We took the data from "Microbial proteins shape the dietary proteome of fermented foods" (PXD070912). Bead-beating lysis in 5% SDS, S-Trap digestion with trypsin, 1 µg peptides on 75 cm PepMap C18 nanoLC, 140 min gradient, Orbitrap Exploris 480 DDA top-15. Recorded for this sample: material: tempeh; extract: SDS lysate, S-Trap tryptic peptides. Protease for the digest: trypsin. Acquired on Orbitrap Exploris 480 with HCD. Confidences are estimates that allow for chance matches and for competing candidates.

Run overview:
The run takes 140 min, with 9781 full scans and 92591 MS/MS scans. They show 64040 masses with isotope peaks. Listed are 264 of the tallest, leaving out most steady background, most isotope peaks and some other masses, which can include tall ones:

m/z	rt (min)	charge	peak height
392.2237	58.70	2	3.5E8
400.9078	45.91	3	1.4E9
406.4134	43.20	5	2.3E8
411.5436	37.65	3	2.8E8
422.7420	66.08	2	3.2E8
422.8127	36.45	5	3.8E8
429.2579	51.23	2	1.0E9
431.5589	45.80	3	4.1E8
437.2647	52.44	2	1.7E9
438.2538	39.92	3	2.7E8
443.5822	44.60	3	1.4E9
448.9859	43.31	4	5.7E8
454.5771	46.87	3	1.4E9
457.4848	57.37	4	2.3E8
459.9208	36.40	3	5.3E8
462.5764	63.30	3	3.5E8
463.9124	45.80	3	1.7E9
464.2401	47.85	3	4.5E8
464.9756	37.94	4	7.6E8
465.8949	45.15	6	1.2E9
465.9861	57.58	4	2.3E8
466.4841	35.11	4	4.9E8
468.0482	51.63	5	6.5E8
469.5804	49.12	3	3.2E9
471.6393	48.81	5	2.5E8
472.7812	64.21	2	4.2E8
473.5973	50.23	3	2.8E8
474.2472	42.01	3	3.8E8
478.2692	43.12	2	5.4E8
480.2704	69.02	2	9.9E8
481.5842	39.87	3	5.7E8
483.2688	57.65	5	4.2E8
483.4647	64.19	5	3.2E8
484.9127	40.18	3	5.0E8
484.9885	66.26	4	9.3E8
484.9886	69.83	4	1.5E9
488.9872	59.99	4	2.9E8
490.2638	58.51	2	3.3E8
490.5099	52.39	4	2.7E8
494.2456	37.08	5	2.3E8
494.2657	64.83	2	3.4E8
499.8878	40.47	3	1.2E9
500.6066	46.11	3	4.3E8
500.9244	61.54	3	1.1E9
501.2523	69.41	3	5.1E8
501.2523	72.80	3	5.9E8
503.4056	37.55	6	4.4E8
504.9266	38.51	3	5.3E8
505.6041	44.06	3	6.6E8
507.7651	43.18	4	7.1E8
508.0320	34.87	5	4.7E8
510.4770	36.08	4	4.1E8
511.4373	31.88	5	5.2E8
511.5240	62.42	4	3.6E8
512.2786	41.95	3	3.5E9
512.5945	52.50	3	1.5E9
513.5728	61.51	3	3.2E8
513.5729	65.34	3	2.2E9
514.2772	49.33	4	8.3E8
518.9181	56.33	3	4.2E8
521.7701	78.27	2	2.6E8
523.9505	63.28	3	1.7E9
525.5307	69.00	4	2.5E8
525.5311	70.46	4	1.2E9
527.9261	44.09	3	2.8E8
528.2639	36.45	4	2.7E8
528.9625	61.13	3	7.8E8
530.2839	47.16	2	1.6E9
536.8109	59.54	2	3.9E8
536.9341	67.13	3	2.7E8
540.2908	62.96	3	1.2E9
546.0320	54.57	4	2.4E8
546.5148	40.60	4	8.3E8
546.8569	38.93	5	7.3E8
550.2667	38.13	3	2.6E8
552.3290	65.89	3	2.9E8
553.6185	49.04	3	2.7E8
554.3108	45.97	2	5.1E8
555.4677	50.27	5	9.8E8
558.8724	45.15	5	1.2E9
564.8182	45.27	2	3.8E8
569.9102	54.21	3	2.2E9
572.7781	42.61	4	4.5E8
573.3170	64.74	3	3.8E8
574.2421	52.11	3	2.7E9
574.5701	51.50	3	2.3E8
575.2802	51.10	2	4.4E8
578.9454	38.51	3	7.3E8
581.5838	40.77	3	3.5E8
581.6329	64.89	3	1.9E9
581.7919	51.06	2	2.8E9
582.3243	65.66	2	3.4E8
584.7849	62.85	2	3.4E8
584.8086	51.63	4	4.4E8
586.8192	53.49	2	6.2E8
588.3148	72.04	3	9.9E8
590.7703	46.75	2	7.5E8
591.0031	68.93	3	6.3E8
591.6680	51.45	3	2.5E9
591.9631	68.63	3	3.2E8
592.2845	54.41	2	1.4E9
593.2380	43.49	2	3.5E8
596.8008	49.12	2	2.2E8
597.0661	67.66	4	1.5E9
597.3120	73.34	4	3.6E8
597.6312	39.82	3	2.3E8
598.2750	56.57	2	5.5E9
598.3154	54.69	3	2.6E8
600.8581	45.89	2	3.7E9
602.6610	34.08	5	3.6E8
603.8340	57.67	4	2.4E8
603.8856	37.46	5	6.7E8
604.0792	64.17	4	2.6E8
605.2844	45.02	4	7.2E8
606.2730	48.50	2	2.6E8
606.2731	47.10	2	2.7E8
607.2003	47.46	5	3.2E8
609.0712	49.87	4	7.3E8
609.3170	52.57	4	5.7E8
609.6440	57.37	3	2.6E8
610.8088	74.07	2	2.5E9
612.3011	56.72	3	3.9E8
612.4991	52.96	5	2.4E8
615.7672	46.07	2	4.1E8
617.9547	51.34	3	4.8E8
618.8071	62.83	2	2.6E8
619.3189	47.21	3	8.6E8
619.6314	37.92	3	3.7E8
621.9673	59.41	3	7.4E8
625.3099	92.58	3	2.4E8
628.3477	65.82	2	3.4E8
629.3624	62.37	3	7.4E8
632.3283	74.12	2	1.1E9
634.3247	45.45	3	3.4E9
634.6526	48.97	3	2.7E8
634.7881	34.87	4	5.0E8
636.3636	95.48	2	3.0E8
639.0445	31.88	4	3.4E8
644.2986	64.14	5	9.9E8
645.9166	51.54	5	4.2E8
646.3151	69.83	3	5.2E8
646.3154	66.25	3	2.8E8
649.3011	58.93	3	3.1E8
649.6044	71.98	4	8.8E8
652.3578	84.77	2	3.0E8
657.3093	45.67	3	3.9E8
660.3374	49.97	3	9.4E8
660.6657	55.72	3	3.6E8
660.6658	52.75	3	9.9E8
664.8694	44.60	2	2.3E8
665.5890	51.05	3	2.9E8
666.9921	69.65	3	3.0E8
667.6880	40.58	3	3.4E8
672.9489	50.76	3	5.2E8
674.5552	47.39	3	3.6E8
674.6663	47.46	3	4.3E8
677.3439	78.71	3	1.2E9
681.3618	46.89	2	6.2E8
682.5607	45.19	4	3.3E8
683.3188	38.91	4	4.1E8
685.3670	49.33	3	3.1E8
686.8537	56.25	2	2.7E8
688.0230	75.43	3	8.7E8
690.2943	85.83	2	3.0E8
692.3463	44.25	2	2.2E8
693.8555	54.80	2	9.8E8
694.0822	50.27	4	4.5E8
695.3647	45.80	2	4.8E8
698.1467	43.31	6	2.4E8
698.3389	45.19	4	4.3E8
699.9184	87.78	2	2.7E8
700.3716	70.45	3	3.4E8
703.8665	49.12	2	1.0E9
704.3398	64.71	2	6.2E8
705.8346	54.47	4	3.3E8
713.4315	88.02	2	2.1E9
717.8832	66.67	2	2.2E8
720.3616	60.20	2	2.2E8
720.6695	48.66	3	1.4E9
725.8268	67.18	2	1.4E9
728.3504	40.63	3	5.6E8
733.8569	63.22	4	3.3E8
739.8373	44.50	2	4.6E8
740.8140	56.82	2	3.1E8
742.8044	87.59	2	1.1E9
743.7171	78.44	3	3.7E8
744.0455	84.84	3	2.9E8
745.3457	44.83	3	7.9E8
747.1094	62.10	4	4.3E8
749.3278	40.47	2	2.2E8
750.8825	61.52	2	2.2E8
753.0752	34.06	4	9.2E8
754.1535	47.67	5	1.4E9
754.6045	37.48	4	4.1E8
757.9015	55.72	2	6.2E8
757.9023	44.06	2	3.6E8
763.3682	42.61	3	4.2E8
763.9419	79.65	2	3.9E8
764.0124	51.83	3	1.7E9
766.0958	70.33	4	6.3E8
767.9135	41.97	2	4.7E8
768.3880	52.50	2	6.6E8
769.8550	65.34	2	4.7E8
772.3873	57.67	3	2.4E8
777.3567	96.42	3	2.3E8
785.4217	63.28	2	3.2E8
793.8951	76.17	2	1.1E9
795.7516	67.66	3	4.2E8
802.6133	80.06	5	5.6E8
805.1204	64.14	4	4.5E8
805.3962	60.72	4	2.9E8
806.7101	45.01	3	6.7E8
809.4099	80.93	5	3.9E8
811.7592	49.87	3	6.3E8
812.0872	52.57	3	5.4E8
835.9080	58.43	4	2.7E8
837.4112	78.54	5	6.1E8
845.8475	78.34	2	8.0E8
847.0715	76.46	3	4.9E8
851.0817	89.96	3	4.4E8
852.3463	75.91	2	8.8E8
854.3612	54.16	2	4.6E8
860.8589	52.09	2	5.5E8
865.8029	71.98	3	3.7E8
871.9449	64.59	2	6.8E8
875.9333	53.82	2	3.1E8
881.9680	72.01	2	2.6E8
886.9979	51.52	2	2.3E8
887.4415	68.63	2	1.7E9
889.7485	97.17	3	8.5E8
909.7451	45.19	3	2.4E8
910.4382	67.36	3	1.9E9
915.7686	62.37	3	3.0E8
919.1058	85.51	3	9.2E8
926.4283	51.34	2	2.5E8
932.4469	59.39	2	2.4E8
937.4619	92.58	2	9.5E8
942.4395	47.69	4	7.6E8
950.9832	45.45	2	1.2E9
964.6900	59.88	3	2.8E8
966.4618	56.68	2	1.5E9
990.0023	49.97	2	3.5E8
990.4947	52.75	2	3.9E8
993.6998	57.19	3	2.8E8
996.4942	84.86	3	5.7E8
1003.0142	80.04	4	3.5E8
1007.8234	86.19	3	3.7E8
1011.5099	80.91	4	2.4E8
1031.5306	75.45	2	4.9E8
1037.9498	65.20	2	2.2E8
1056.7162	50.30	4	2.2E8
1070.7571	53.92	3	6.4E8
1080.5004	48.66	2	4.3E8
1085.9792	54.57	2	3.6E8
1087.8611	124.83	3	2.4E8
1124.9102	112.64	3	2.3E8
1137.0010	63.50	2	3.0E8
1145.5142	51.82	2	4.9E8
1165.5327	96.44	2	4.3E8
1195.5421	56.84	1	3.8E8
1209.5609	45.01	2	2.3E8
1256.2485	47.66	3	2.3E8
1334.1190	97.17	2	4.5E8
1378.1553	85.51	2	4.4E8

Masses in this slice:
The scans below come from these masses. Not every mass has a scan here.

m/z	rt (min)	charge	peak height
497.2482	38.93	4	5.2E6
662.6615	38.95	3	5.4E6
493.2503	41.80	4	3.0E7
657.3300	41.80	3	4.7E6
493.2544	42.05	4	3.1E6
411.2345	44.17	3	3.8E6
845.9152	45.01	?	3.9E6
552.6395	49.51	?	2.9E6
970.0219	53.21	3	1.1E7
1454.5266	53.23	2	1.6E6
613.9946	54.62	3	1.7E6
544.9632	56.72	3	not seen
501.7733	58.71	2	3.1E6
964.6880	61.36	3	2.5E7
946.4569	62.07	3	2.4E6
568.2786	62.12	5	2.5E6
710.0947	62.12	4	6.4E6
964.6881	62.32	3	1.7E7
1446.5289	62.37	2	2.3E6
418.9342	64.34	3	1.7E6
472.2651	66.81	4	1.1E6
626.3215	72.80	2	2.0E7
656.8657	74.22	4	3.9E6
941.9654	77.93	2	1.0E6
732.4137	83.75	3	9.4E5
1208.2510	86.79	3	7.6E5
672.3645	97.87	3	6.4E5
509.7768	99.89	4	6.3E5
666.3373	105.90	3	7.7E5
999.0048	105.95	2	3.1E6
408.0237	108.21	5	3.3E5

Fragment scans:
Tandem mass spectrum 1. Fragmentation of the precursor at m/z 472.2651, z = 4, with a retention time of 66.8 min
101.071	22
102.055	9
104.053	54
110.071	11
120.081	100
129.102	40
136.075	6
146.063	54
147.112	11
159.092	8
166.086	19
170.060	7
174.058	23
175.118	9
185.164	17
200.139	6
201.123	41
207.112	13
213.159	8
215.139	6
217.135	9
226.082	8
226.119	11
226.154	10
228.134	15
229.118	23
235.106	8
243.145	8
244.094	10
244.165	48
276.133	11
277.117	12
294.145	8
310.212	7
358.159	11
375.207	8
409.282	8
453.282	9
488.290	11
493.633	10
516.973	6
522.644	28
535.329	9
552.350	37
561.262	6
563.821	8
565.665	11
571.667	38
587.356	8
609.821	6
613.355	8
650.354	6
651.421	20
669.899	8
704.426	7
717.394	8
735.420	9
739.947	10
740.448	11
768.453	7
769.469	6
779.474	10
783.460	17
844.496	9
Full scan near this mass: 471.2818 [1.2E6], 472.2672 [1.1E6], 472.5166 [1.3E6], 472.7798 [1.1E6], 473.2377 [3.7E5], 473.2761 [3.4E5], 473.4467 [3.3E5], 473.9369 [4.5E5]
Peak labels: 120.08 (F immonium), 146.06 (a1), 104.05 (M immonium), 244.17 (y2), 201.12 (TV internal), 129.10 (y1-H2O), 571.67 (y16 3+), 522.64 (y15 3+), 174.06 (b1), 185.16 (VL-CO internal), 783.46 (y15 2+), 207.11 (FS-CO internal), 147.11 (y1), 740.45 (y14 2+ M+1), 110.07 (H immonium), 488.29 (y4), 493.63 (y14 3+), 739.95 (y14 2+), 226.15 (y2-H2O), 844.50 (y8), 375.21 (y3), 587.36 (y5), 235.11 (FS internal), 213.16 (VL internal), 704.43 (y13 2+), 769.47 (y7-H2O), 650.35 (b12 2+)
Leading candidate: (ac)-MFSAGHKIKGTVVLMPK
Match confidence: confident, 99%
Also possible: none in contention

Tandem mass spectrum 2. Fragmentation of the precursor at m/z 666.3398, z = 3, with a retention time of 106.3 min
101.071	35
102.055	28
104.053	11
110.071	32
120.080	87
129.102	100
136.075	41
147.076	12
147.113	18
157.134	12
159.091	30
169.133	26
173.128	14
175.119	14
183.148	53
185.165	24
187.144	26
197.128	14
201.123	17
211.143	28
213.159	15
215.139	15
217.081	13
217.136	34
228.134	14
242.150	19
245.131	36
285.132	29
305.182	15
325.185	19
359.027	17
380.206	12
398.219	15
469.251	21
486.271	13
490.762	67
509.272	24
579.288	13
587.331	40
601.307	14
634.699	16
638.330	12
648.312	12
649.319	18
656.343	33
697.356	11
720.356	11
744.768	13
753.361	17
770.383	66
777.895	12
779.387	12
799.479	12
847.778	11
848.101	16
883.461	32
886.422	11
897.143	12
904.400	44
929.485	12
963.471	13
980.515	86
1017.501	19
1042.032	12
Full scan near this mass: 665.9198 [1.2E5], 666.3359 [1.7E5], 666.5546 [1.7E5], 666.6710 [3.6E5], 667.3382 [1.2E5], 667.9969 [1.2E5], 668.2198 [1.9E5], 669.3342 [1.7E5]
Peak labels: 129.10 (y1-H2O), 120.08 (F immonium), 980.52 (y9), 490.76 (y9 2+), 770.38 (y7), 183.15 (LP-CO internal), 904.40 (b8), 245.13 (b2), 101.07 (Q immonium), 217.14 (a2), 656.34 (y6), 883.46 (y8), 211.14 (LP internal), 509.27 (y5), 469.25 (b4-NH3), 325.19 (PLN internal), 1017.50 (b9), 242.15 (LQ internal), 147.11 (y1), 753.36 (y7-NH3), 305.18 (y3), 228.13 (LN internal), 486.27 (b4), 217.08 (TD internal), 638.33 (y6-H2O), 104.05 (M immonium)
Leading candidate: LMLQSTDDLPLNFGFTGK
Match confidence: confident, 99%
Also possible: none in contention

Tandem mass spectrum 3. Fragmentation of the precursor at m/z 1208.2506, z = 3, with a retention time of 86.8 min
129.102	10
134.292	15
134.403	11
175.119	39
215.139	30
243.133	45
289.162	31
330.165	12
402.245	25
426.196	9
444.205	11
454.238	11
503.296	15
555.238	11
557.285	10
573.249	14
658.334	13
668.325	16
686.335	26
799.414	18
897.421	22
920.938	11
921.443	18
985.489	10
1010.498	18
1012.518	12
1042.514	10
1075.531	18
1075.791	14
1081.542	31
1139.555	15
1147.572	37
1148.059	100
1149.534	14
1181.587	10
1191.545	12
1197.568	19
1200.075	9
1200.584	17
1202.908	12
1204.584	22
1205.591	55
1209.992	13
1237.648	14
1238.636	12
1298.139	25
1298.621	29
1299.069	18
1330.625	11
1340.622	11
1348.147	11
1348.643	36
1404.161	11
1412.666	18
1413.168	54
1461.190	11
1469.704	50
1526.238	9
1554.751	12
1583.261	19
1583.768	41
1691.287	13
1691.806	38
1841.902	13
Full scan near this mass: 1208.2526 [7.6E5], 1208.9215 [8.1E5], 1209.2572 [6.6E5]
Peak labels: 1413.17 (y24 2+ M+1), 243.13 (b2), 175.12 (y1), 1147.57 (y20 2+), 1081.54 (y9), 289.16 (y2), 215.14 (a2), 1298.62 (b24-NH3 2+), 686.34 (b7), 1298.14 (b24-H2O 2+), 402.25 (y3), 897.42 (y7), 1204.58 (y21 2+), 1197.57 (b11-H2O), 1412.67 (y24 2+), 921.44 (y16 2+ M+1), 799.41 (b8), 1010.50 (y8), 668.33 (b7-H2O), 503.30 (y4), 1149.53 (b20-NH3 2+), 573.25 (b6), 1237.65 (y11), 330.17 (b3), 454.24 (PNNK internal), 920.94 (y16 2+), 1348.15 (y23 2+), 555.24 (b6-H2O), 1404.16 (y24-NH3 2+)
Leading candidate: IESEGGLIETWNPNNKPFQC(cam)AGVALSRC(triox)TLNR
Match confidence: probable, 85%
Also possible: something unlisted [unlikely, 15%]

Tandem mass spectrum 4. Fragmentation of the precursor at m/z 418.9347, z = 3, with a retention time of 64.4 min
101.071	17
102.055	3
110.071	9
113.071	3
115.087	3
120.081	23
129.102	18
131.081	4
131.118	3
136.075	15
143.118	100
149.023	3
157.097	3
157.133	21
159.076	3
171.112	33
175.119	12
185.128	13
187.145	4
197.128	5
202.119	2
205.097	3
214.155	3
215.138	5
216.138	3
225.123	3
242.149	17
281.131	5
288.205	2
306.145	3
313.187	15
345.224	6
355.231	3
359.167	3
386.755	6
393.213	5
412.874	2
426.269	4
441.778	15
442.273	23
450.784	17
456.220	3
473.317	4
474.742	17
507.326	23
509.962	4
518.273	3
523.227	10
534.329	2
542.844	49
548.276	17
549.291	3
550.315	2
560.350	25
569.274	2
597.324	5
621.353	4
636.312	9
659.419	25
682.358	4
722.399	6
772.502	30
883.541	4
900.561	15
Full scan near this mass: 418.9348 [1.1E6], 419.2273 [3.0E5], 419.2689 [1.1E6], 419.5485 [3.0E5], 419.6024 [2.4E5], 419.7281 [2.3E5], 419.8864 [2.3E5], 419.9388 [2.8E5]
Peak labels: 143.12 (a2), 542.84 (y10 2+), 171.11 (b2), 772.50 (y7), 659.42 (y6), 560.35 (y5), 442.27 (y8-NH3 2+), 507.33 (y9 2+), 157.13 (LA-CO internal), 101.07 (Q immonium), 242.15 (b3), 450.78 (y8 2+), 441.78 (y8-H2O 2+), 900.56 (y8), 313.19 (ALQ internal), 185.13 (LA internal), 175.12 (y1), 345.22 (y3), 386.76 (y7 2+), 426.27 (LALQ internal), 883.54 (y8-NH3), 473.32 (y4), 214.16 (a3), 355.23 (b4), 534.33 (y10-NH3 2+), 288.21 (y2)
Leading candidate: GLALQLVSKGIR
Match confidence: confident, 99%
Also possible: none in contention

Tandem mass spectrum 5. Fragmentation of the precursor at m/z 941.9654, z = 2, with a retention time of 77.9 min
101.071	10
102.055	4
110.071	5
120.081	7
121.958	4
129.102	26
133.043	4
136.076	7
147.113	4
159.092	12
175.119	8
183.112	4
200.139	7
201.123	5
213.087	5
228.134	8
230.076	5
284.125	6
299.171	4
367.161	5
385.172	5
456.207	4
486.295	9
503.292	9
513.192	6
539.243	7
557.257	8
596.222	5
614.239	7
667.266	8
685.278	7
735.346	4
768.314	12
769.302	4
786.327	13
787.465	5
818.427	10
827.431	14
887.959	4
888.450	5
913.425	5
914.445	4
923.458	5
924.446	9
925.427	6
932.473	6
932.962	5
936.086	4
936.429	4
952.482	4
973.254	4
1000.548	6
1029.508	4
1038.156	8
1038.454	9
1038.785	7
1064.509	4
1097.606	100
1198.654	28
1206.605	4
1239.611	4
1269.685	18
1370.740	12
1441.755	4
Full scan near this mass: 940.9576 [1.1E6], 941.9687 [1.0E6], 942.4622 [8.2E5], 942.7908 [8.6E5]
Peak labels: 1097.61 (y13), 1198.65 (y14), 1269.69 (y15), 827.43 (y19 2+), 786.33 (b8), 1370.74 (y16), 768.31 (b8-H2O), 818.43 (y19-H2O 2+), 175.12 (y1), 667.27 (b7-H2O), 228.13 (GVA internal), 557.26 (PDATAT internal), 685.28 (b7), 614.24 (b6), 284.13 (PDA internal), 513.19 (b5), 1000.55 (y12), 932.96 (precursor-H2O 2+), 213.09 (N(deam)P internal), 230.08 (b2), 385.17 (PDAT internal), 596.22 (b6-H2O), 299.17 (GVAA internal), 769.30 (b8-NH3), 456.21 (PDATA internal), 1441.76 (y17)
Leading candidate: NN(deam)PDATATPGGVAASVAAAAR
Match confidence: possible, 60%
Also possible: N(deam)NPDATATPGGVAASVAAAAR [unlikely, 25%]
Positional isomers that this scan does not fully resolve.

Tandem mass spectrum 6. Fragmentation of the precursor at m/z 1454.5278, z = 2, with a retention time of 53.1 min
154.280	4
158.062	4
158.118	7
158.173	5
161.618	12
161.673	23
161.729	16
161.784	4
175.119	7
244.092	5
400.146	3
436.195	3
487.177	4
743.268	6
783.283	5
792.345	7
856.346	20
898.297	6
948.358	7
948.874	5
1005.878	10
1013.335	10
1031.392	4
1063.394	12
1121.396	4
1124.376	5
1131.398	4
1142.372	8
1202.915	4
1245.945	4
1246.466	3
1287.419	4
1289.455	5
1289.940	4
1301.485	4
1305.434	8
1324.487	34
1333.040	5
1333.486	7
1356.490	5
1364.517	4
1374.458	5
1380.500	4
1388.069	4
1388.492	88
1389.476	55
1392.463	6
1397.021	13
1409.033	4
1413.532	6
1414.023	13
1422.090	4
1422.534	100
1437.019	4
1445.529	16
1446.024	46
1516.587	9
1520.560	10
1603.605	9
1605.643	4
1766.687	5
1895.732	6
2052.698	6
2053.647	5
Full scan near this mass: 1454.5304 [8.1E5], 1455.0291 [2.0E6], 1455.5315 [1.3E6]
Peak labels: 1422.53 (precursor-CH4SO 2+), 1388.49 (y10), 1446.02 (precursor-NH3 2+), 1324.49 (y21-NH3 2+), 856.35 (y6), 1445.53 (precursor-H2O 2+), 1397.02 (y22 2+), 1063.39 (y16 2+), 1520.56 (b13), 1013.34 (b9), 1005.88 (y15 2+), 1603.61 (y12), 1516.59 (y11), 1305.43 (b11), 1142.37 (b10), 175.12 (y1), 948.36 (y14 2+), 792.35 (y6-CH4SO), 898.30 (b8), 1392.46 (b12), 1895.73 (y14), 743.27 (y5), 2052.70 (b17), 1124.38 (b10-H2O), 1374.46 (b12-H2O), 244.09 (b2), 1766.69 (y13), 783.28 (b7), 1289.46 (y20 2+), 1287.42 (b11-H2O), 1245.95 (y19 2+), 487.18 (b5-H2O), 1031.39 (y16-CH4SO 2+), 1131.40 (y8), 436.20 (y3), 400.15 (b4-H2O)
Leading candidate: DQSSSYDDDEYSKPC(cam)C(cam)DLC(cam)M(ox)C(cam)TR
Match confidence: confident, 99%
Also possible: none in contention

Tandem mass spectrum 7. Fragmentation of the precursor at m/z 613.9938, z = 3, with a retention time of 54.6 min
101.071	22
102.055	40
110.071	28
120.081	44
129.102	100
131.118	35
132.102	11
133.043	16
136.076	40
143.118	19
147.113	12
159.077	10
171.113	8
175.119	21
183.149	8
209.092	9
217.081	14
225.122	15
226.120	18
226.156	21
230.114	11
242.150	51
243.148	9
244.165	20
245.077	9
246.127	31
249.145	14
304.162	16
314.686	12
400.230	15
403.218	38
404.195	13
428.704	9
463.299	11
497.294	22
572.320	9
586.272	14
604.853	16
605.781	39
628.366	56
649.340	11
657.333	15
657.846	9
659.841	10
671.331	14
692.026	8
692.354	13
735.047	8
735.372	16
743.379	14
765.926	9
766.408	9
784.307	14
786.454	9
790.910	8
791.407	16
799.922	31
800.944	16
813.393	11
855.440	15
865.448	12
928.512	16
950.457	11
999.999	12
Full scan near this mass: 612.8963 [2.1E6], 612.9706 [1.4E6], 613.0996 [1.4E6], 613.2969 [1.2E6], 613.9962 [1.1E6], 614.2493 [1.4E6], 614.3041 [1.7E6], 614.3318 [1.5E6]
Peak labels: 628.37 (y6), 242.15 (b2), 102.06 (E immonium), 403.22 (y4), 799.92 (y15 2+), 101.07 (Q immonium), 791.41 (y15-NH3 2+), 225.12 (b2-NH3), 855.44 (y16-NH3 2+), 743.38 (y14 2+), 314.69 (y6 2+), 132.10 (y1), 790.91 (y15-H2O 2+)
Leading candidate: LQLNKVDENGTPKPSSL
Match confidence: likely, 70%
Also possible: something unlisted [unlikely, 30%]

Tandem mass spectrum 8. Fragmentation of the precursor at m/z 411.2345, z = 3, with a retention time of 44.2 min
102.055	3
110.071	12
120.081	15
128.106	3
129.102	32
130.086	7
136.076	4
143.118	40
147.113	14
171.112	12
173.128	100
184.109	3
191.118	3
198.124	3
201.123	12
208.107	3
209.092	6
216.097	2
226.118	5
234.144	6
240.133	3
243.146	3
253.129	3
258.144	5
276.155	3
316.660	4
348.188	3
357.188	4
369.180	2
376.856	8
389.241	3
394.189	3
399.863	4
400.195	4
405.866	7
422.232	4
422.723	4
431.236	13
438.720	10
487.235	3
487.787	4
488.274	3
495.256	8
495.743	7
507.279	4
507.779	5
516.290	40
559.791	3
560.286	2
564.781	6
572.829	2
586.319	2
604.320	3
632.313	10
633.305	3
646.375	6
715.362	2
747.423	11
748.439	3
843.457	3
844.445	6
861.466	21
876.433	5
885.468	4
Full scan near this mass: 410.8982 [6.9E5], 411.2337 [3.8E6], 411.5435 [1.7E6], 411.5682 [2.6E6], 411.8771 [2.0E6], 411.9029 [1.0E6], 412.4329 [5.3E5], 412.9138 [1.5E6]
Peak labels: 173.13 (a2), 516.29 (y9 2+), 143.12 (LG-CO internal), 129.10 (y1-H2O), 861.47 (y7), 147.11 (y1), 431.24 (y7 2+), 171.11 (LG internal), 201.12 (b2), 747.42 (y6), 130.09 (y1-NH3), 844.45 (y7-NH3), 646.38 (y5), 507.78 (y9-NH3 2+), 258.14 (b3), 422.23 (b8 2+), 422.72 (y7-NH3 2+), 507.28 (y9-H2O 2+), 240.13 (b3-H2O), 276.16 (y2), 389.24 (y3), 102.06 (E immonium), 843.46 (b8), 572.83 (y10 2+), 715.36 (b7), 586.32 (b6), 216.10 (NT internal)
Leading candidate: SLGLNTEKIEK
Match confidence: confident, 99%
Also possible: none in contention
Likely co-fragmented peptide: NKNPFHFNSK, charge 3, m/z 411.54; its peaks: 234.14 (y2), 243.15 (b2), 348.19 (y3), 357.19 (b3), 495.26 (y4), 632.31 (y5), 876.43 (y7)

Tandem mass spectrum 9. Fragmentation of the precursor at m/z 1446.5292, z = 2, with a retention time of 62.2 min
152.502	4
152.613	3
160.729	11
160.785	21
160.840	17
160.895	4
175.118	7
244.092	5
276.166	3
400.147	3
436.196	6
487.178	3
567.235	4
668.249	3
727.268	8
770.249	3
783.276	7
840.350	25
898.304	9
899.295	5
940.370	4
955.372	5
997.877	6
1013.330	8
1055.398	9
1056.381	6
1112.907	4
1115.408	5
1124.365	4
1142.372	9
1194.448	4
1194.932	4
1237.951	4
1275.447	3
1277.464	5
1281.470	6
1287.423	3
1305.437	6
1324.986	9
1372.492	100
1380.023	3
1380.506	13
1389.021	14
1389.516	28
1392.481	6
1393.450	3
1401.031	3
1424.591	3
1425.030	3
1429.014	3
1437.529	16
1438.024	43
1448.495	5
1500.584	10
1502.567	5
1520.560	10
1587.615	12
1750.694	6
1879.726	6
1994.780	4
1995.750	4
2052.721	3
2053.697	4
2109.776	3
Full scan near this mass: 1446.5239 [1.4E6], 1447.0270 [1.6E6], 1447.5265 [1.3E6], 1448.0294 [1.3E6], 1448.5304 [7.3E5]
Relative to scan 6, the neutral mass is about 16.00 Da lighter. The peaks in common include that scan's b9, b10, b11, b12, b13, b17, y1 and y3. Moved by the same mass: scan 6's y5 to 727.27, y6 to 840.35, y8 to 1115.41, y10 to 1372.49, y11 to 1500.58.
Peak labels: 1372.49 (y10), 1438.02 (precursor-NH3 2+), 1389.52 (y22 2+ M+1), 840.35 (y6), 1437.53 (precursor-H2O 2+), 1389.02 (y22 2+), 1380.51 (y22-NH3 2+), 1587.62 (y12), 1500.58 (y11), 1520.56 (b13), 1055.40 (y16 2+), 1142.37 (b10), 1324.99 (y21 2+), 898.30 (b8), 1013.33 (b9), 727.27 (y5), 783.28 (b7), 175.12 (y1), 1305.44 (b11), 1750.69 (y13), 997.88 (y15 2+), 1879.73 (y14), 1281.47 (y20 2+), 1392.48 (b12), 436.20 (y3), 1502.57 (b13-H2O), 955.37 (y7), 244.09 (b2), 1115.41 (y8), 567.24 (y4), 1124.37 (b10-H2O), 1237.95 (y19 2+), 1194.45 (y18 2+), 940.37 (y14 2+), 1112.91 (y17 2+), 2052.72 (b17), 1275.45 (y9), 668.25 (b6), 276.17 (y2), 487.18 (b5-H2O), 1287.42 (b11-H2O), 2109.78 (y16), 400.15 (b4-H2O)
Leading candidate: DQSSSYDDDEYSKPC(cam)C(cam)DLC(cam)MC(cam)TR
Match confidence: confident, 99%
Also possible: none in contention

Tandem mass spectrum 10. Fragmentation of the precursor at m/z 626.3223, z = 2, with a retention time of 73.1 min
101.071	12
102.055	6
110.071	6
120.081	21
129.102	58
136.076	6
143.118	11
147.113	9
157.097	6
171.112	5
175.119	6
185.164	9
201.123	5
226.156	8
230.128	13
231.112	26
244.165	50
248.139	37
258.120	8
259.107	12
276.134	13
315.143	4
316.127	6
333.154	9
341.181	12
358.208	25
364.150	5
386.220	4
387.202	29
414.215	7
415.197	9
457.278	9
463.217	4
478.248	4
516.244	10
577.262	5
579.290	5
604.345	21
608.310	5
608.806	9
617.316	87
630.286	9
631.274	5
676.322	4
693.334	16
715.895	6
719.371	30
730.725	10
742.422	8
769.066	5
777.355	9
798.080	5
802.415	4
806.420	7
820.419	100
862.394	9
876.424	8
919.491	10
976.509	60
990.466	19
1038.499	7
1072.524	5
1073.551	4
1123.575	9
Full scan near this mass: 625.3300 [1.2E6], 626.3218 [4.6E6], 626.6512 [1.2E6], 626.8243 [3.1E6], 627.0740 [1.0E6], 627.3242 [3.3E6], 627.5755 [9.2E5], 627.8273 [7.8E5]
Peak labels: 820.42 (y7), 617.32 (precursor-H2O 2+), 976.51 (y9), 129.10 (y1-H2O), 244.17 (y2), 248.14 (a2), 719.37 (y6), 358.21 (y3), 120.08 (F immonium), 604.35 (y5), 990.47 (b9-H2O), 276.13 (b2), 259.11 (b2-NH3), 101.07 (a1), 341.18 (y3-NH3), 919.49 (y8), 516.24 (b5-NH3), 630.29 (b6-H2O), 333.15 (b3), 777.36 (b7-H2O), 415.20 (b4-NH3), 147.11 (y1), 457.28 (y4), 1123.58 (y10), 258.12 (b2-H2O), 226.16 (y2-H2O), 876.42 (b8-H2O), 414.22 (b4-H2O), 157.10 (GV internal), 316.13 (b3-NH3), 631.27 (b6-NH3), 364.15 (TDF internal), 201.12 (VT internal), 315.14 (b3-H2O), 463.22 (VTDF internal), 802.42 (y7-H2O)
Leading candidate: QFGVTDFVNPK
Match confidence: confident, 99%
Also possible: none in contention

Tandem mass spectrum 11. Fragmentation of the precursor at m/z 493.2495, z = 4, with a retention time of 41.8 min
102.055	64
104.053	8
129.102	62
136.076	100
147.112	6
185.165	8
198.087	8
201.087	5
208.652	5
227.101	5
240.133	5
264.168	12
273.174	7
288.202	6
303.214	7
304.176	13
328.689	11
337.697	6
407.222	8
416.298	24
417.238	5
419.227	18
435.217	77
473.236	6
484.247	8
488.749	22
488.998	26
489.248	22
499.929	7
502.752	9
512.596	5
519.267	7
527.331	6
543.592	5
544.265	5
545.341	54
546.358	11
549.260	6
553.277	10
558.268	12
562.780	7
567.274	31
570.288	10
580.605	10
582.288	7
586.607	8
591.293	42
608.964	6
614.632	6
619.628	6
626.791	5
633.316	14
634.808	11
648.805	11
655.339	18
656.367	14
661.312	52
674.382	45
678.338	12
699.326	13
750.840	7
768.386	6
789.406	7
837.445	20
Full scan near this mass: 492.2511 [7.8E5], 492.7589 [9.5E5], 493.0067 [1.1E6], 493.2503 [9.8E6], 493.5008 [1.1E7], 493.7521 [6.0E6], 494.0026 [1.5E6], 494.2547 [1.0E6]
Peak labels: 136.08 (Y immonium), 435.22 (b3), 102.06 (E immonium), 129.10 (y1-H2O), 545.34 (y4), 661.31 (b5), 674.38 (y5), 591.29 (y10 2+), 567.27 (b10 2+), 489.00 (precursor-NH3 4+), 416.30 (y3), 489.25 (precursor-NH3 4+ M+1), 488.75 (precursor-H2O 4+), 837.45 (y6), 655.34 (y11 2+), 419.23 (y6 2+), 656.37 (y5-H2O), 633.32 (a5), 304.18 (b2), 264.17 (y4-H2O 2+), 558.27 (b10-H2O 2+), 648.81 (b11 2+), 328.69 (y5-H2O 2+), 570.29 (PEKGSA internal), 502.75 (b9 2+), 104.05 (M immonium), 407.22 (a3), 273.17 (y4 2+), 582.29 (y10-H2O 2+), 562.78 (y9 2+), 519.27 (y8 2+), 789.41 (b6), 303.21 (y2), 527.33 (y4-H2O), 147.11 (y1), 768.39 (y13 2+), 337.70 (y5 2+), 201.09 (AE internal), 512.60 (y13 3+), 227.10 (PE internal), 208.65 (y3 2+)
Leading candidate: RFMPEKGSAEYEELRK
Match confidence: confident, 99%
Also possible: none in contention

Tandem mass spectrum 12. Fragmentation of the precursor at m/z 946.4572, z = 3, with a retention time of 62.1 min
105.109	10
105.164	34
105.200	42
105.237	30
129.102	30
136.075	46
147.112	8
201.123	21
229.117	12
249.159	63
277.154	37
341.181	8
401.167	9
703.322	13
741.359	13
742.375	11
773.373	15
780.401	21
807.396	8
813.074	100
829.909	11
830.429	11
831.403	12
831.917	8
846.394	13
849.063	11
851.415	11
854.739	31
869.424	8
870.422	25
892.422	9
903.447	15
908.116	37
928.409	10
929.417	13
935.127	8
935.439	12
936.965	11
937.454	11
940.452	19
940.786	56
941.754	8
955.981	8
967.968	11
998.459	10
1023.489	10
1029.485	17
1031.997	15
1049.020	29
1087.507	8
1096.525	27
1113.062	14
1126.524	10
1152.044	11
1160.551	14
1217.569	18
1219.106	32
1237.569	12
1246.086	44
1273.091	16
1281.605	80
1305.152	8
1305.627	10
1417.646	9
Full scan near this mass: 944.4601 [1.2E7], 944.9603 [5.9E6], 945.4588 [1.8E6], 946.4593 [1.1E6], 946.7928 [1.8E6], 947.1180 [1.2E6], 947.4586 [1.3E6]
Peak labels: 940.79 (precursor-NH3 3+), 136.08 (Y immonium), 908.12 (y25 3+), 1219.11 (y22 2+), 1049.02 (y19 2+), 870.42 (y24 3+), 201.12 (a2), 780.40 (y6), 940.45 (precursor-H2O 3+), 1029.49 (b20 2+), 1113.06 (y20 2+), 703.32 (b13 2+), 229.12 (b2), 830.43 (y15 2+), 851.42 (y23 3+), 401.17 (b4), 955.98 (y17 2+), 1305.15 (y24 2+), 341.18 (PDK internal)
Leading candidate: DLGDPDKGENHARPVLGGNDTFPYPR
Match confidence: probable, 90%
Also possible: none in contention

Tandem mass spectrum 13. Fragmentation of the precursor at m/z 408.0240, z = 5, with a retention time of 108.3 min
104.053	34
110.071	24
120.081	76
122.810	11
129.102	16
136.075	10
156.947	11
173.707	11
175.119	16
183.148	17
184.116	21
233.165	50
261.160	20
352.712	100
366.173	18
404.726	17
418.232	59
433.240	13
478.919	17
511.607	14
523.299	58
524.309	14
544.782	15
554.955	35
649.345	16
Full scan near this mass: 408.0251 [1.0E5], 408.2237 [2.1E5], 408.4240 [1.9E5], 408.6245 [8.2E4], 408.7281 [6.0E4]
Peak labels: 352.71 (y5 2+), 120.08 (F immonium), 418.23 (y6 2+), 523.30 (y8 2+), 233.17 (a2), 554.96 (y13 3+), 104.05 (M immonium), 110.07 (H immonium), 261.16 (b2), 478.92 (y11 3+), 649.35 (y10 2+), 175.12 (y1), 544.78 (b9 2+), 433.24 (y10 3+), 136.08 (Y immonium)
Leading candidate: LFLLDHHDPIMPYLRR
Match confidence: confident, 99%
Also possible: none in contention

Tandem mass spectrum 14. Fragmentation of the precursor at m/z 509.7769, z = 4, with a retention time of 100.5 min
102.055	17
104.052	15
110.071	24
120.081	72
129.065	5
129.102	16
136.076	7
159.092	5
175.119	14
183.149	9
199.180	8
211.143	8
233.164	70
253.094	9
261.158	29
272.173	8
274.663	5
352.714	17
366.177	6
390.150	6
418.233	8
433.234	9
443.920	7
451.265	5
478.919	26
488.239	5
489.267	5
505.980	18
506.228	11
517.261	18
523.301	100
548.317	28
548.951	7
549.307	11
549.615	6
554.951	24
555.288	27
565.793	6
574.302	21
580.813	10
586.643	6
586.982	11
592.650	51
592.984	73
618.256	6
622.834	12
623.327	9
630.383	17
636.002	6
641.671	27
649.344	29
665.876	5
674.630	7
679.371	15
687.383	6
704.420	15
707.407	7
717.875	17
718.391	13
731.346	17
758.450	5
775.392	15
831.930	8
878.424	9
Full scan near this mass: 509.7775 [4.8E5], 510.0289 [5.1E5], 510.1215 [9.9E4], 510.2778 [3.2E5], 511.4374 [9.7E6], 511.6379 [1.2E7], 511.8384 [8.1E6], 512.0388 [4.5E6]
Same neutral mass as scan 13, at another charge, but 8 min earlier. Recurring here: that scan's y1, y5 2+, y6 2+, y8 2+, y10 2+, y10 3+, y11 3+ and y13 3+.
Peak labels: 523.30 (y8 2+), 592.98 (y14 3+ M+1), 120.08 (F immonium), 233.16 (a2), 592.65 (y14 3+), 649.34 (y10 2+), 261.16 (b2), 641.67 (y15 3+), 555.29 (y13 3+ M+1), 478.92 (y11 3+), 110.07 (H immonium), 554.95 (y13 3+), 517.26 (y12 3+), 352.71 (y5 2+), 717.88 (y11 2+), 775.39 (y12 2+), 704.42 (y5), 104.05 (M immonium), 679.37 (precursor 3+), 175.12 (y1), 580.81 (y9 2+), 253.09 (DH internal), 183.15 (PI-CO internal), 433.23 (y10 3+), 418.23 (y6 2+), 831.93 (y13 2+), 211.14 (PI internal), 136.08 (Y immonium), 390.15 (DHH internal), 366.18 (LDH internal), 489.27 (FLLD internal)
Leading candidate: LFLLDHHDPIMPYLRR
Match confidence: confident, 99%
Also possible: none in contention

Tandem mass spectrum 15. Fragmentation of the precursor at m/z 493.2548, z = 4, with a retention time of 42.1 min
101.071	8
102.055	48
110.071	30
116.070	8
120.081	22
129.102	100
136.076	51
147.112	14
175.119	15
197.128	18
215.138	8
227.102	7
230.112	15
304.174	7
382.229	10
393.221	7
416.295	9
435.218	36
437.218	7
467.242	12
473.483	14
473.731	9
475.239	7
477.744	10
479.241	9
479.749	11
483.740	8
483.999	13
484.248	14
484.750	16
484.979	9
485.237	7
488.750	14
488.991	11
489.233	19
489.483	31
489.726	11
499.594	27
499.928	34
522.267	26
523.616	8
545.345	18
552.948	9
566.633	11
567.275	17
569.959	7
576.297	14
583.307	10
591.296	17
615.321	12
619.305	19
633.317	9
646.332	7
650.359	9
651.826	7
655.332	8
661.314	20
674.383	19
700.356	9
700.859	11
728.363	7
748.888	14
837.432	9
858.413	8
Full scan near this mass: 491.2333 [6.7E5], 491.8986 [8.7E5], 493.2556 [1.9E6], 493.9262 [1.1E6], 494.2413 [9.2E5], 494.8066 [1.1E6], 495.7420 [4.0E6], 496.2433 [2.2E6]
Same precursor as scan 11 and at about the same time. Recurring here: that scan's b10 2+, y1, y3, y4, y5, y6, y10 2+ and y11 2+.
Peak labels: 129.10 (y1-H2O), 136.08 (Y immonium), 102.06 (E immonium), 435.22 (b3), 120.08 (F immonium), 661.31 (b5), 674.38 (y5), 545.35 (y4), 567.28 (b10 2+), 591.30 (y10 2+), 488.75 (precursor-H2O 4+), 147.11 (y1), 467.24 (b8 2+), 488.99 (precursor-NH3 4+), 633.32 (a5), 837.43 (y6), 416.30 (y3), 655.33 (y11 2+), 483.74 (y7 2+), 304.17 (b2), 646.33 (y11-H2O 2+), 475.24 (y7-NH3 2+)
Leading candidate: RFMPEKGSAEYEELRK
Match confidence: probable, 90%
Also possible: none in contention

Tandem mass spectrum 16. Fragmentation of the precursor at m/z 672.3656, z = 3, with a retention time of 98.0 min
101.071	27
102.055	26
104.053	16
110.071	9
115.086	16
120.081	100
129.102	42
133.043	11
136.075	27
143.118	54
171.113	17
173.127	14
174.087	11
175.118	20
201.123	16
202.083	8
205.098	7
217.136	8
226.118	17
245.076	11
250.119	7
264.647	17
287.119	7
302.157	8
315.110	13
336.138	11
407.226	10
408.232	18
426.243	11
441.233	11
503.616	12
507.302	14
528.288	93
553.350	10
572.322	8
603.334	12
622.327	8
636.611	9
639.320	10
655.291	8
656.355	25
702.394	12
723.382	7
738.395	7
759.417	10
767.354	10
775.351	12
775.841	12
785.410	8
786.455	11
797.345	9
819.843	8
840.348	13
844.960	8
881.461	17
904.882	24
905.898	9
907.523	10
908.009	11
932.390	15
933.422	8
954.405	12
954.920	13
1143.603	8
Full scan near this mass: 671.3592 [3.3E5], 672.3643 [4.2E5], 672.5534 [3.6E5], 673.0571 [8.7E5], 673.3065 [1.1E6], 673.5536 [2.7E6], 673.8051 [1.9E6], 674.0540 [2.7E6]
Peak labels: 120.08 (F immonium), 102.06 (E immonium), 175.12 (y1), 702.39 (y12 2+), 786.46 (y7), 174.09 (a2), 907.52 (y16 2+), 759.42 (b7), 1143.60 (y10), 202.08 (b2)
Leading candidate: NSPSIIFIDELDSIAPKR
Match confidence: probable, 90%
Also possible: none in contention

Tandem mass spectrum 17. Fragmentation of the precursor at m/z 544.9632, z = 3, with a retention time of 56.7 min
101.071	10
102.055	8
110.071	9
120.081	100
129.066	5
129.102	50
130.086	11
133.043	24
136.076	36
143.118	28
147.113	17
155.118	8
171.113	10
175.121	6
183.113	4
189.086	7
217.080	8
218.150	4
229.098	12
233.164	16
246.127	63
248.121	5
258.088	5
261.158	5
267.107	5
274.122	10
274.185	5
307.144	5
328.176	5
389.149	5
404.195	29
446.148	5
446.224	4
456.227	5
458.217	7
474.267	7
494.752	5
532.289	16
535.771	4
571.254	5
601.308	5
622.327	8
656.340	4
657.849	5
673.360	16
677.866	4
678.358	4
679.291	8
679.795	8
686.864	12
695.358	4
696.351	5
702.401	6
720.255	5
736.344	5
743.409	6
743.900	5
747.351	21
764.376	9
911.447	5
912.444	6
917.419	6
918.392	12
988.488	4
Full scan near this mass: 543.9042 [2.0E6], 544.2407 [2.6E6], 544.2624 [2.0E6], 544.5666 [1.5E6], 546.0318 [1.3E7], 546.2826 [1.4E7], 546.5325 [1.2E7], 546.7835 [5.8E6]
Peak labels: 120.08 (F immonium), 129.10 (y1-H2O), 147.11 (y1), 233.16 (a2), 686.86 (y12 2+), 130.09 (y1-NH3), 101.07 (Q immonium), 110.07 (H immonium), 102.06 (E immonium), 702.40 (y6), 743.41 (y13 2+), 743.90 (b13 2+), 261.16 (b2), 677.87 (y12-H2O 2+), 678.36 (y12-NH3 2+), 218.15 (y2)
Leading candidate: FLEHAFSVDKQIAK
Match confidence: possible, 55%
Also possible: something unlisted [possible, 45%]

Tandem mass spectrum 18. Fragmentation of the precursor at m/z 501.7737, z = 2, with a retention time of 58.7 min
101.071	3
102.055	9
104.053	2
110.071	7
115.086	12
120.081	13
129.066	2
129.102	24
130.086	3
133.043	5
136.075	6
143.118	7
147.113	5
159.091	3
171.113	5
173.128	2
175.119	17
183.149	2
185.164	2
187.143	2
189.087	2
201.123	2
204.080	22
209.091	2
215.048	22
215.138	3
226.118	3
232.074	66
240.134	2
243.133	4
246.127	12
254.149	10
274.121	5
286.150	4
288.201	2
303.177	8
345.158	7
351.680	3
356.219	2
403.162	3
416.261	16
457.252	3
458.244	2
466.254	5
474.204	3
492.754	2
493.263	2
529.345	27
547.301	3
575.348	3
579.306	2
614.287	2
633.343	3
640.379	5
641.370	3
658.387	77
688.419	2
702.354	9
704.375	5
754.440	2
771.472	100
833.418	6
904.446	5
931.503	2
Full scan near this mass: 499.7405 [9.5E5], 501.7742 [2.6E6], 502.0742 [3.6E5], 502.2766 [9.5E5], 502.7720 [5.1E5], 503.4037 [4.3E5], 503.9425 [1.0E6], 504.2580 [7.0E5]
Peak labels: 771.47 (y6), 658.39 (y5), 232.07 (b2), 529.35 (y4), 204.08 (a2), 175.12 (y1), 416.26 (y3), 246.13 (C(cam)I-CO internal), 102.06 (E immonium), 303.18 (y2), 345.16 (b3), 466.25 (y7 2+), 640.38 (y5-H2O), 274.12 (C(cam)I internal), 133.04 (C(cam) immonium), 286.15 (y2-NH3), 243.13 (IE internal), 215.14 (IE-CO internal), 457.25 (y7-H2O 2+), 101.07 (Q immonium), 403.16 (C(cam)IE internal), 474.20 (b4), 356.22 (IEL internal), 493.26 (precursor-NH3 2+), 931.50 (y7), 754.44 (y6-NH3)
Leading candidate: AC(cam)IELLQR
Match confidence: confident, 99%
Also possible: none in contention

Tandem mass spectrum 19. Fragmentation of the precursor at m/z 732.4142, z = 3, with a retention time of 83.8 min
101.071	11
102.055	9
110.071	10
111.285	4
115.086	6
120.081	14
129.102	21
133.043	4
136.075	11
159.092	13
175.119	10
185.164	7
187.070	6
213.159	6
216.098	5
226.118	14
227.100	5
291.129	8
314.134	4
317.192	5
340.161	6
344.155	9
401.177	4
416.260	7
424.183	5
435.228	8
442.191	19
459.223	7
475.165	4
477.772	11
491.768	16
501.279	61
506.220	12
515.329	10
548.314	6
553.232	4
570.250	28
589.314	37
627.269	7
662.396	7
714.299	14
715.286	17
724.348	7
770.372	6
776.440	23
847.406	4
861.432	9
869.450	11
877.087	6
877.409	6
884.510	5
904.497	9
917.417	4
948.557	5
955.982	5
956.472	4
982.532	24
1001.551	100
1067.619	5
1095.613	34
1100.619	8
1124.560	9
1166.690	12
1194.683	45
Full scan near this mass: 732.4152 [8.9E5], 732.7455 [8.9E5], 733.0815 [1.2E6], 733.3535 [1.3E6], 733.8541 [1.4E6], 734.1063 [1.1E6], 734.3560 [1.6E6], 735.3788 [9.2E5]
Peak labels: 1001.55 (y9), 501.28 (y9 2+), 1194.68 (b11), 1095.61 (b10), 982.53 (b9), 776.44 (y7), 491.77 (b9 2+), 226.12 (PQ internal), 120.08 (F immonium), 1166.69 (a11), 101.07 (Q immonium), 869.45 (b8), 515.33 (y5), 175.12 (y1), 102.06 (E immonium), 904.50 (y8), 435.23 (b8 2+), 1100.62 (y10), 662.40 (y6), 185.16 (VL-CO internal), 416.26 (y4), 548.31 (b10 2+), 187.07 (b2), 770.37 (b7), 340.16 (PQN internal), 213.16 (VL internal), 1067.62 (a10), 317.19 (y3), 884.51 (y16 2+)
Leading candidate: GELQEGRVLIVPQNFVVAAR
Match confidence: confident, 99%
Also possible: none in contention

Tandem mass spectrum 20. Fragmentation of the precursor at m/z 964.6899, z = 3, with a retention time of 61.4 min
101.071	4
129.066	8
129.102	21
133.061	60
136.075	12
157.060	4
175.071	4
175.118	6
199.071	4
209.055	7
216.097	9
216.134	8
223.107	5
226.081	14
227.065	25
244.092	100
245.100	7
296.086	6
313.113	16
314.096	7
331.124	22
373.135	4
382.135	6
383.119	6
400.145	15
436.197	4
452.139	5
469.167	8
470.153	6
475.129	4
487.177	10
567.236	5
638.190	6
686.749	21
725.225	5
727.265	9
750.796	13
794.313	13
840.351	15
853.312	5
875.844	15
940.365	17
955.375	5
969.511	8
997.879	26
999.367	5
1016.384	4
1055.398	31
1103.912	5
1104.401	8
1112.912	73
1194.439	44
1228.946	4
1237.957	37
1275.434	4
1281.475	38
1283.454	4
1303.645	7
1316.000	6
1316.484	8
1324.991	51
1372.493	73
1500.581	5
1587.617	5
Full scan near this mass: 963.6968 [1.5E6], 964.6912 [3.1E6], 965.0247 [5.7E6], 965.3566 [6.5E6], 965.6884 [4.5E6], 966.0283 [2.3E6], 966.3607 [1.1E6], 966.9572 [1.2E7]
The same neutral mass as scan 9, at another charge. Recurring here: that scan's y14 2+, y15 2+, y16 2+, y17 2+, y18 2+, y19 2+, y20 2+ and y21 2+.
Peak labels: 244.09 (b2), 1112.91 (y17 2+), 1372.49 (y10), 1324.99 (y21 2+), 1194.44 (y18 2+), 1281.48 (y20 2+), 1237.96 (y19 2+), 1055.40 (y16 2+), 997.88 (y15 2+), 227.07 (b2-NH3), 331.12 (b3), 686.75 (y10 2+), 940.37 (y14 2+), 313.11 (b3-H2O), 400.15 (b4-H2O), 875.84 (y13 2+), 840.35 (y6), 226.08 (b2-H2O), 750.80 (y11 2+), 794.31 (y12 2+), 136.08 (Y immonium), 487.18 (b5-H2O), 727.27 (y5), 216.10 (a2), 216.13 (SK internal), 1104.40 (y17-NH3 2+), 314.10 (b3-NH3), 175.12 (y1), 955.38 (y7), 1587.62 (y12), 567.24 (y4), 1500.58 (y11), 436.20 (y3), 157.06 (SS-H2O internal), 101.07 (Q immonium), 475.13 (DDDE internal), 1275.43 (y9), 175.07 (SS internal)
Leading candidate: DQSSSYDDDEYSKPC(cam)C(cam)DLC(cam)MC(cam)TR
Match confidence: confident, 99%
Also possible: none in contention

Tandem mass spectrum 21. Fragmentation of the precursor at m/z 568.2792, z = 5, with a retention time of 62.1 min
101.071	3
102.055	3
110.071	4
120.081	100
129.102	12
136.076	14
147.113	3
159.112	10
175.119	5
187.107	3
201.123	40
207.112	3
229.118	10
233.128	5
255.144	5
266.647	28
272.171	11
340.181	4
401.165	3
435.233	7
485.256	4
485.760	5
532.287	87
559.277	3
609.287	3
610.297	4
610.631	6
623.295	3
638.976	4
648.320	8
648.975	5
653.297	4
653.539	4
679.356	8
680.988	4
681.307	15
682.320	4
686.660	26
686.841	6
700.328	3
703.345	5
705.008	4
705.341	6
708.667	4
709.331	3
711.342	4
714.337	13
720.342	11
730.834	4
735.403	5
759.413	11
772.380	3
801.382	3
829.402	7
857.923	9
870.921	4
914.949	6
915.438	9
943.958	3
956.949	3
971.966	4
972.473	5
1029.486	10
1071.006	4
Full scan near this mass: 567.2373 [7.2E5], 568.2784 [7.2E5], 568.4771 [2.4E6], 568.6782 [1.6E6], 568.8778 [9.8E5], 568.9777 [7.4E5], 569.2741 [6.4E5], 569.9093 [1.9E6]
Same neutral mass as scan 12, in a different charge state and at about the same time. Recurring here: that scan's b2, b4 and b20 2+.
Peak labels: 120.08 (F immonium), 532.29 (y4), 201.12 (a2), 266.65 (y4 2+), 686.66 (b20 3+), 136.08 (Y immonium), 272.17 (y2), 720.34 (b21 3+), 229.12 (b2), 1029.49 (b20 2+), 857.92 (b16 2+), 648.32 (b19 3+), 679.36 (y5), 435.23 (y3), 914.95 (b18 2+), 610.63 (b18 3+ M+1), 972.47 (b19 2+ M+1), 255.14 (y2-NH3), 175.12 (y1), 110.07 (H immonium), 340.18 (y5 2+), 1071.01 (b21-H2O 2+), 971.97 (b19 2+), 610.30 (b18 3+), 102.06 (E immonium), 801.38 (b15 2+), 401.17 (b4)
Leading candidate: DLGDPDKGENHARPVLGGNDTFPYPR
Match confidence: probable, 90%
Also possible: none in contention

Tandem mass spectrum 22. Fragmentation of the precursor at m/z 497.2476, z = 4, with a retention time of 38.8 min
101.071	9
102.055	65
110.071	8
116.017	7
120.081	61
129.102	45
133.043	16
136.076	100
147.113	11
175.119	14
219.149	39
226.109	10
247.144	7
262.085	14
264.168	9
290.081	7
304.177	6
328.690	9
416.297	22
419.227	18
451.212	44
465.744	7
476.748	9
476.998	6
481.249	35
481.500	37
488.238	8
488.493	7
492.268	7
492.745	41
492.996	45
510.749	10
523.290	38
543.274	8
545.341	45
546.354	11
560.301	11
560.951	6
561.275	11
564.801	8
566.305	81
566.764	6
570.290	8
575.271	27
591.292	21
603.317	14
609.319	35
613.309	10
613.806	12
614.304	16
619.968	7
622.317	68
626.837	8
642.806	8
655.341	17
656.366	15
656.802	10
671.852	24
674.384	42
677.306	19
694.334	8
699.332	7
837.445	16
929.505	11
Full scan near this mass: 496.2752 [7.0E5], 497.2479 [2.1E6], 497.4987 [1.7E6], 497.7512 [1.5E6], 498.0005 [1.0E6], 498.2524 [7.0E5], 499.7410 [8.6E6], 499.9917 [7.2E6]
Compared with scan 15, this peptide measures about 15.97 Da heavier. Shared peaks include scan 15's b2, y1, y3, y4, y5, y6, y10 2+ and y11 2+. Moved by the same mass, divided by the ion's charge: that scan's b10 2+ to 575.27.
Peak labels: 136.08 (Y immonium), 102.06 (E immonium), 120.08 (F immonium), 129.10 (y1-H2O), 545.34 (y4), 493.00 (precursor-NH3 4+), 451.21 (b3), 674.38 (y5), 492.75 (precursor-H2O 4+), 481.50 (precursor-CH4SO 4+ M+1), 481.25 (precursor-CH4SO 4+), 575.27 (b10 2+), 416.30 (y3), 591.29 (y10 2+), 677.31 (b5), 419.23 (y6 2+), 655.34 (y11 2+), 837.45 (y6), 656.37 (y5-H2O), 147.11 (y1), 613.31 (b5-CH4SO), 656.80 (b11 2+), 510.75 (b9 2+), 226.11 (b3 2+), 328.69 (y5-H2O 2+), 264.17 (y4-H2O 2+), 570.29 (PEKGSA internal), 304.18 (b2), 566.76 (b10-NH3 2+)
Leading candidate: RFM(ox)PEKGSAEYEELRK
Match confidence: confident, 99%
Also possible: none in contention

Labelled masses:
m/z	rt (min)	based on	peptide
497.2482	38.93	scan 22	RFM(ox)PEKGSAEYEELRK
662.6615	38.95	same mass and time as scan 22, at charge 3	RFM(ox)PEKGSAEYEELRK
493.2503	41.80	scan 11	RFMPEKGSAEYEELRK
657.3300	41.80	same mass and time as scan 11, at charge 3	RFMPEKGSAEYEELRK
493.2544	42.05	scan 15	RFMPEKGSAEYEELRK
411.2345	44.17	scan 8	SLGLNTEKIEK
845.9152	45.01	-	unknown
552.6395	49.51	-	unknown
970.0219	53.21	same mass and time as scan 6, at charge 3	DQSSSYDDDEYSKPC(cam)C(cam)DLC(cam)M(ox)C(cam)TR
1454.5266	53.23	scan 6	DQSSSYDDDEYSKPC(cam)C(cam)DLC(cam)M(ox)C(cam)TR
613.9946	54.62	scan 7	LQLNKVDENGTPKPSSL (uncertain)
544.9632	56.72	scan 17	FLEHAFSVDKQIAK (uncertain)
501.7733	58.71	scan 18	AC(cam)IELLQR
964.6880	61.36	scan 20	DQSSSYDDDEYSKPC(cam)C(cam)DLC(cam)MC(cam)TR
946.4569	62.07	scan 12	DLGDPDKGENHARPVLGGNDTFPYPR
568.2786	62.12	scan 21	DLGDPDKGENHARPVLGGNDTFPYPR
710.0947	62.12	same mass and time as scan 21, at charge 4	DLGDPDKGENHARPVLGGNDTFPYPR
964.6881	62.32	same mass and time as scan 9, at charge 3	DQSSSYDDDEYSKPC(cam)C(cam)DLC(cam)MC(cam)TR
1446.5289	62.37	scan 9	DQSSSYDDDEYSKPC(cam)C(cam)DLC(cam)MC(cam)TR
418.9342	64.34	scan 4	GLALQLVSKGIR
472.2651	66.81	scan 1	(ac)-MFSAGHKIKGTVVLMPK
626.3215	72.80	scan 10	QFGVTDFVNPK
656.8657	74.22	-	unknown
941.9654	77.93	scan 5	NN(deam)PDATATPGGVAASVAAAAR (site uncertain)
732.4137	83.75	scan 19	GELQEGRVLIVPQNFVVAAR
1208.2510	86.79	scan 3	IESEGGLIETWNPNNKPFQC(cam)AGVALSRC(triox)TLNR
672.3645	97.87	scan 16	NSPSIIFIDELDSIAPKR
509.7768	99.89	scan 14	LFLLDHHDPIMPYLRR
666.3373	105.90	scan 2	LMLQSTDDLPLNFGFTGK
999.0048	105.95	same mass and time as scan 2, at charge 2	LMLQSTDDLPLNFGFTGK
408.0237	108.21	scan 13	LFLLDHHDPIMPYLRR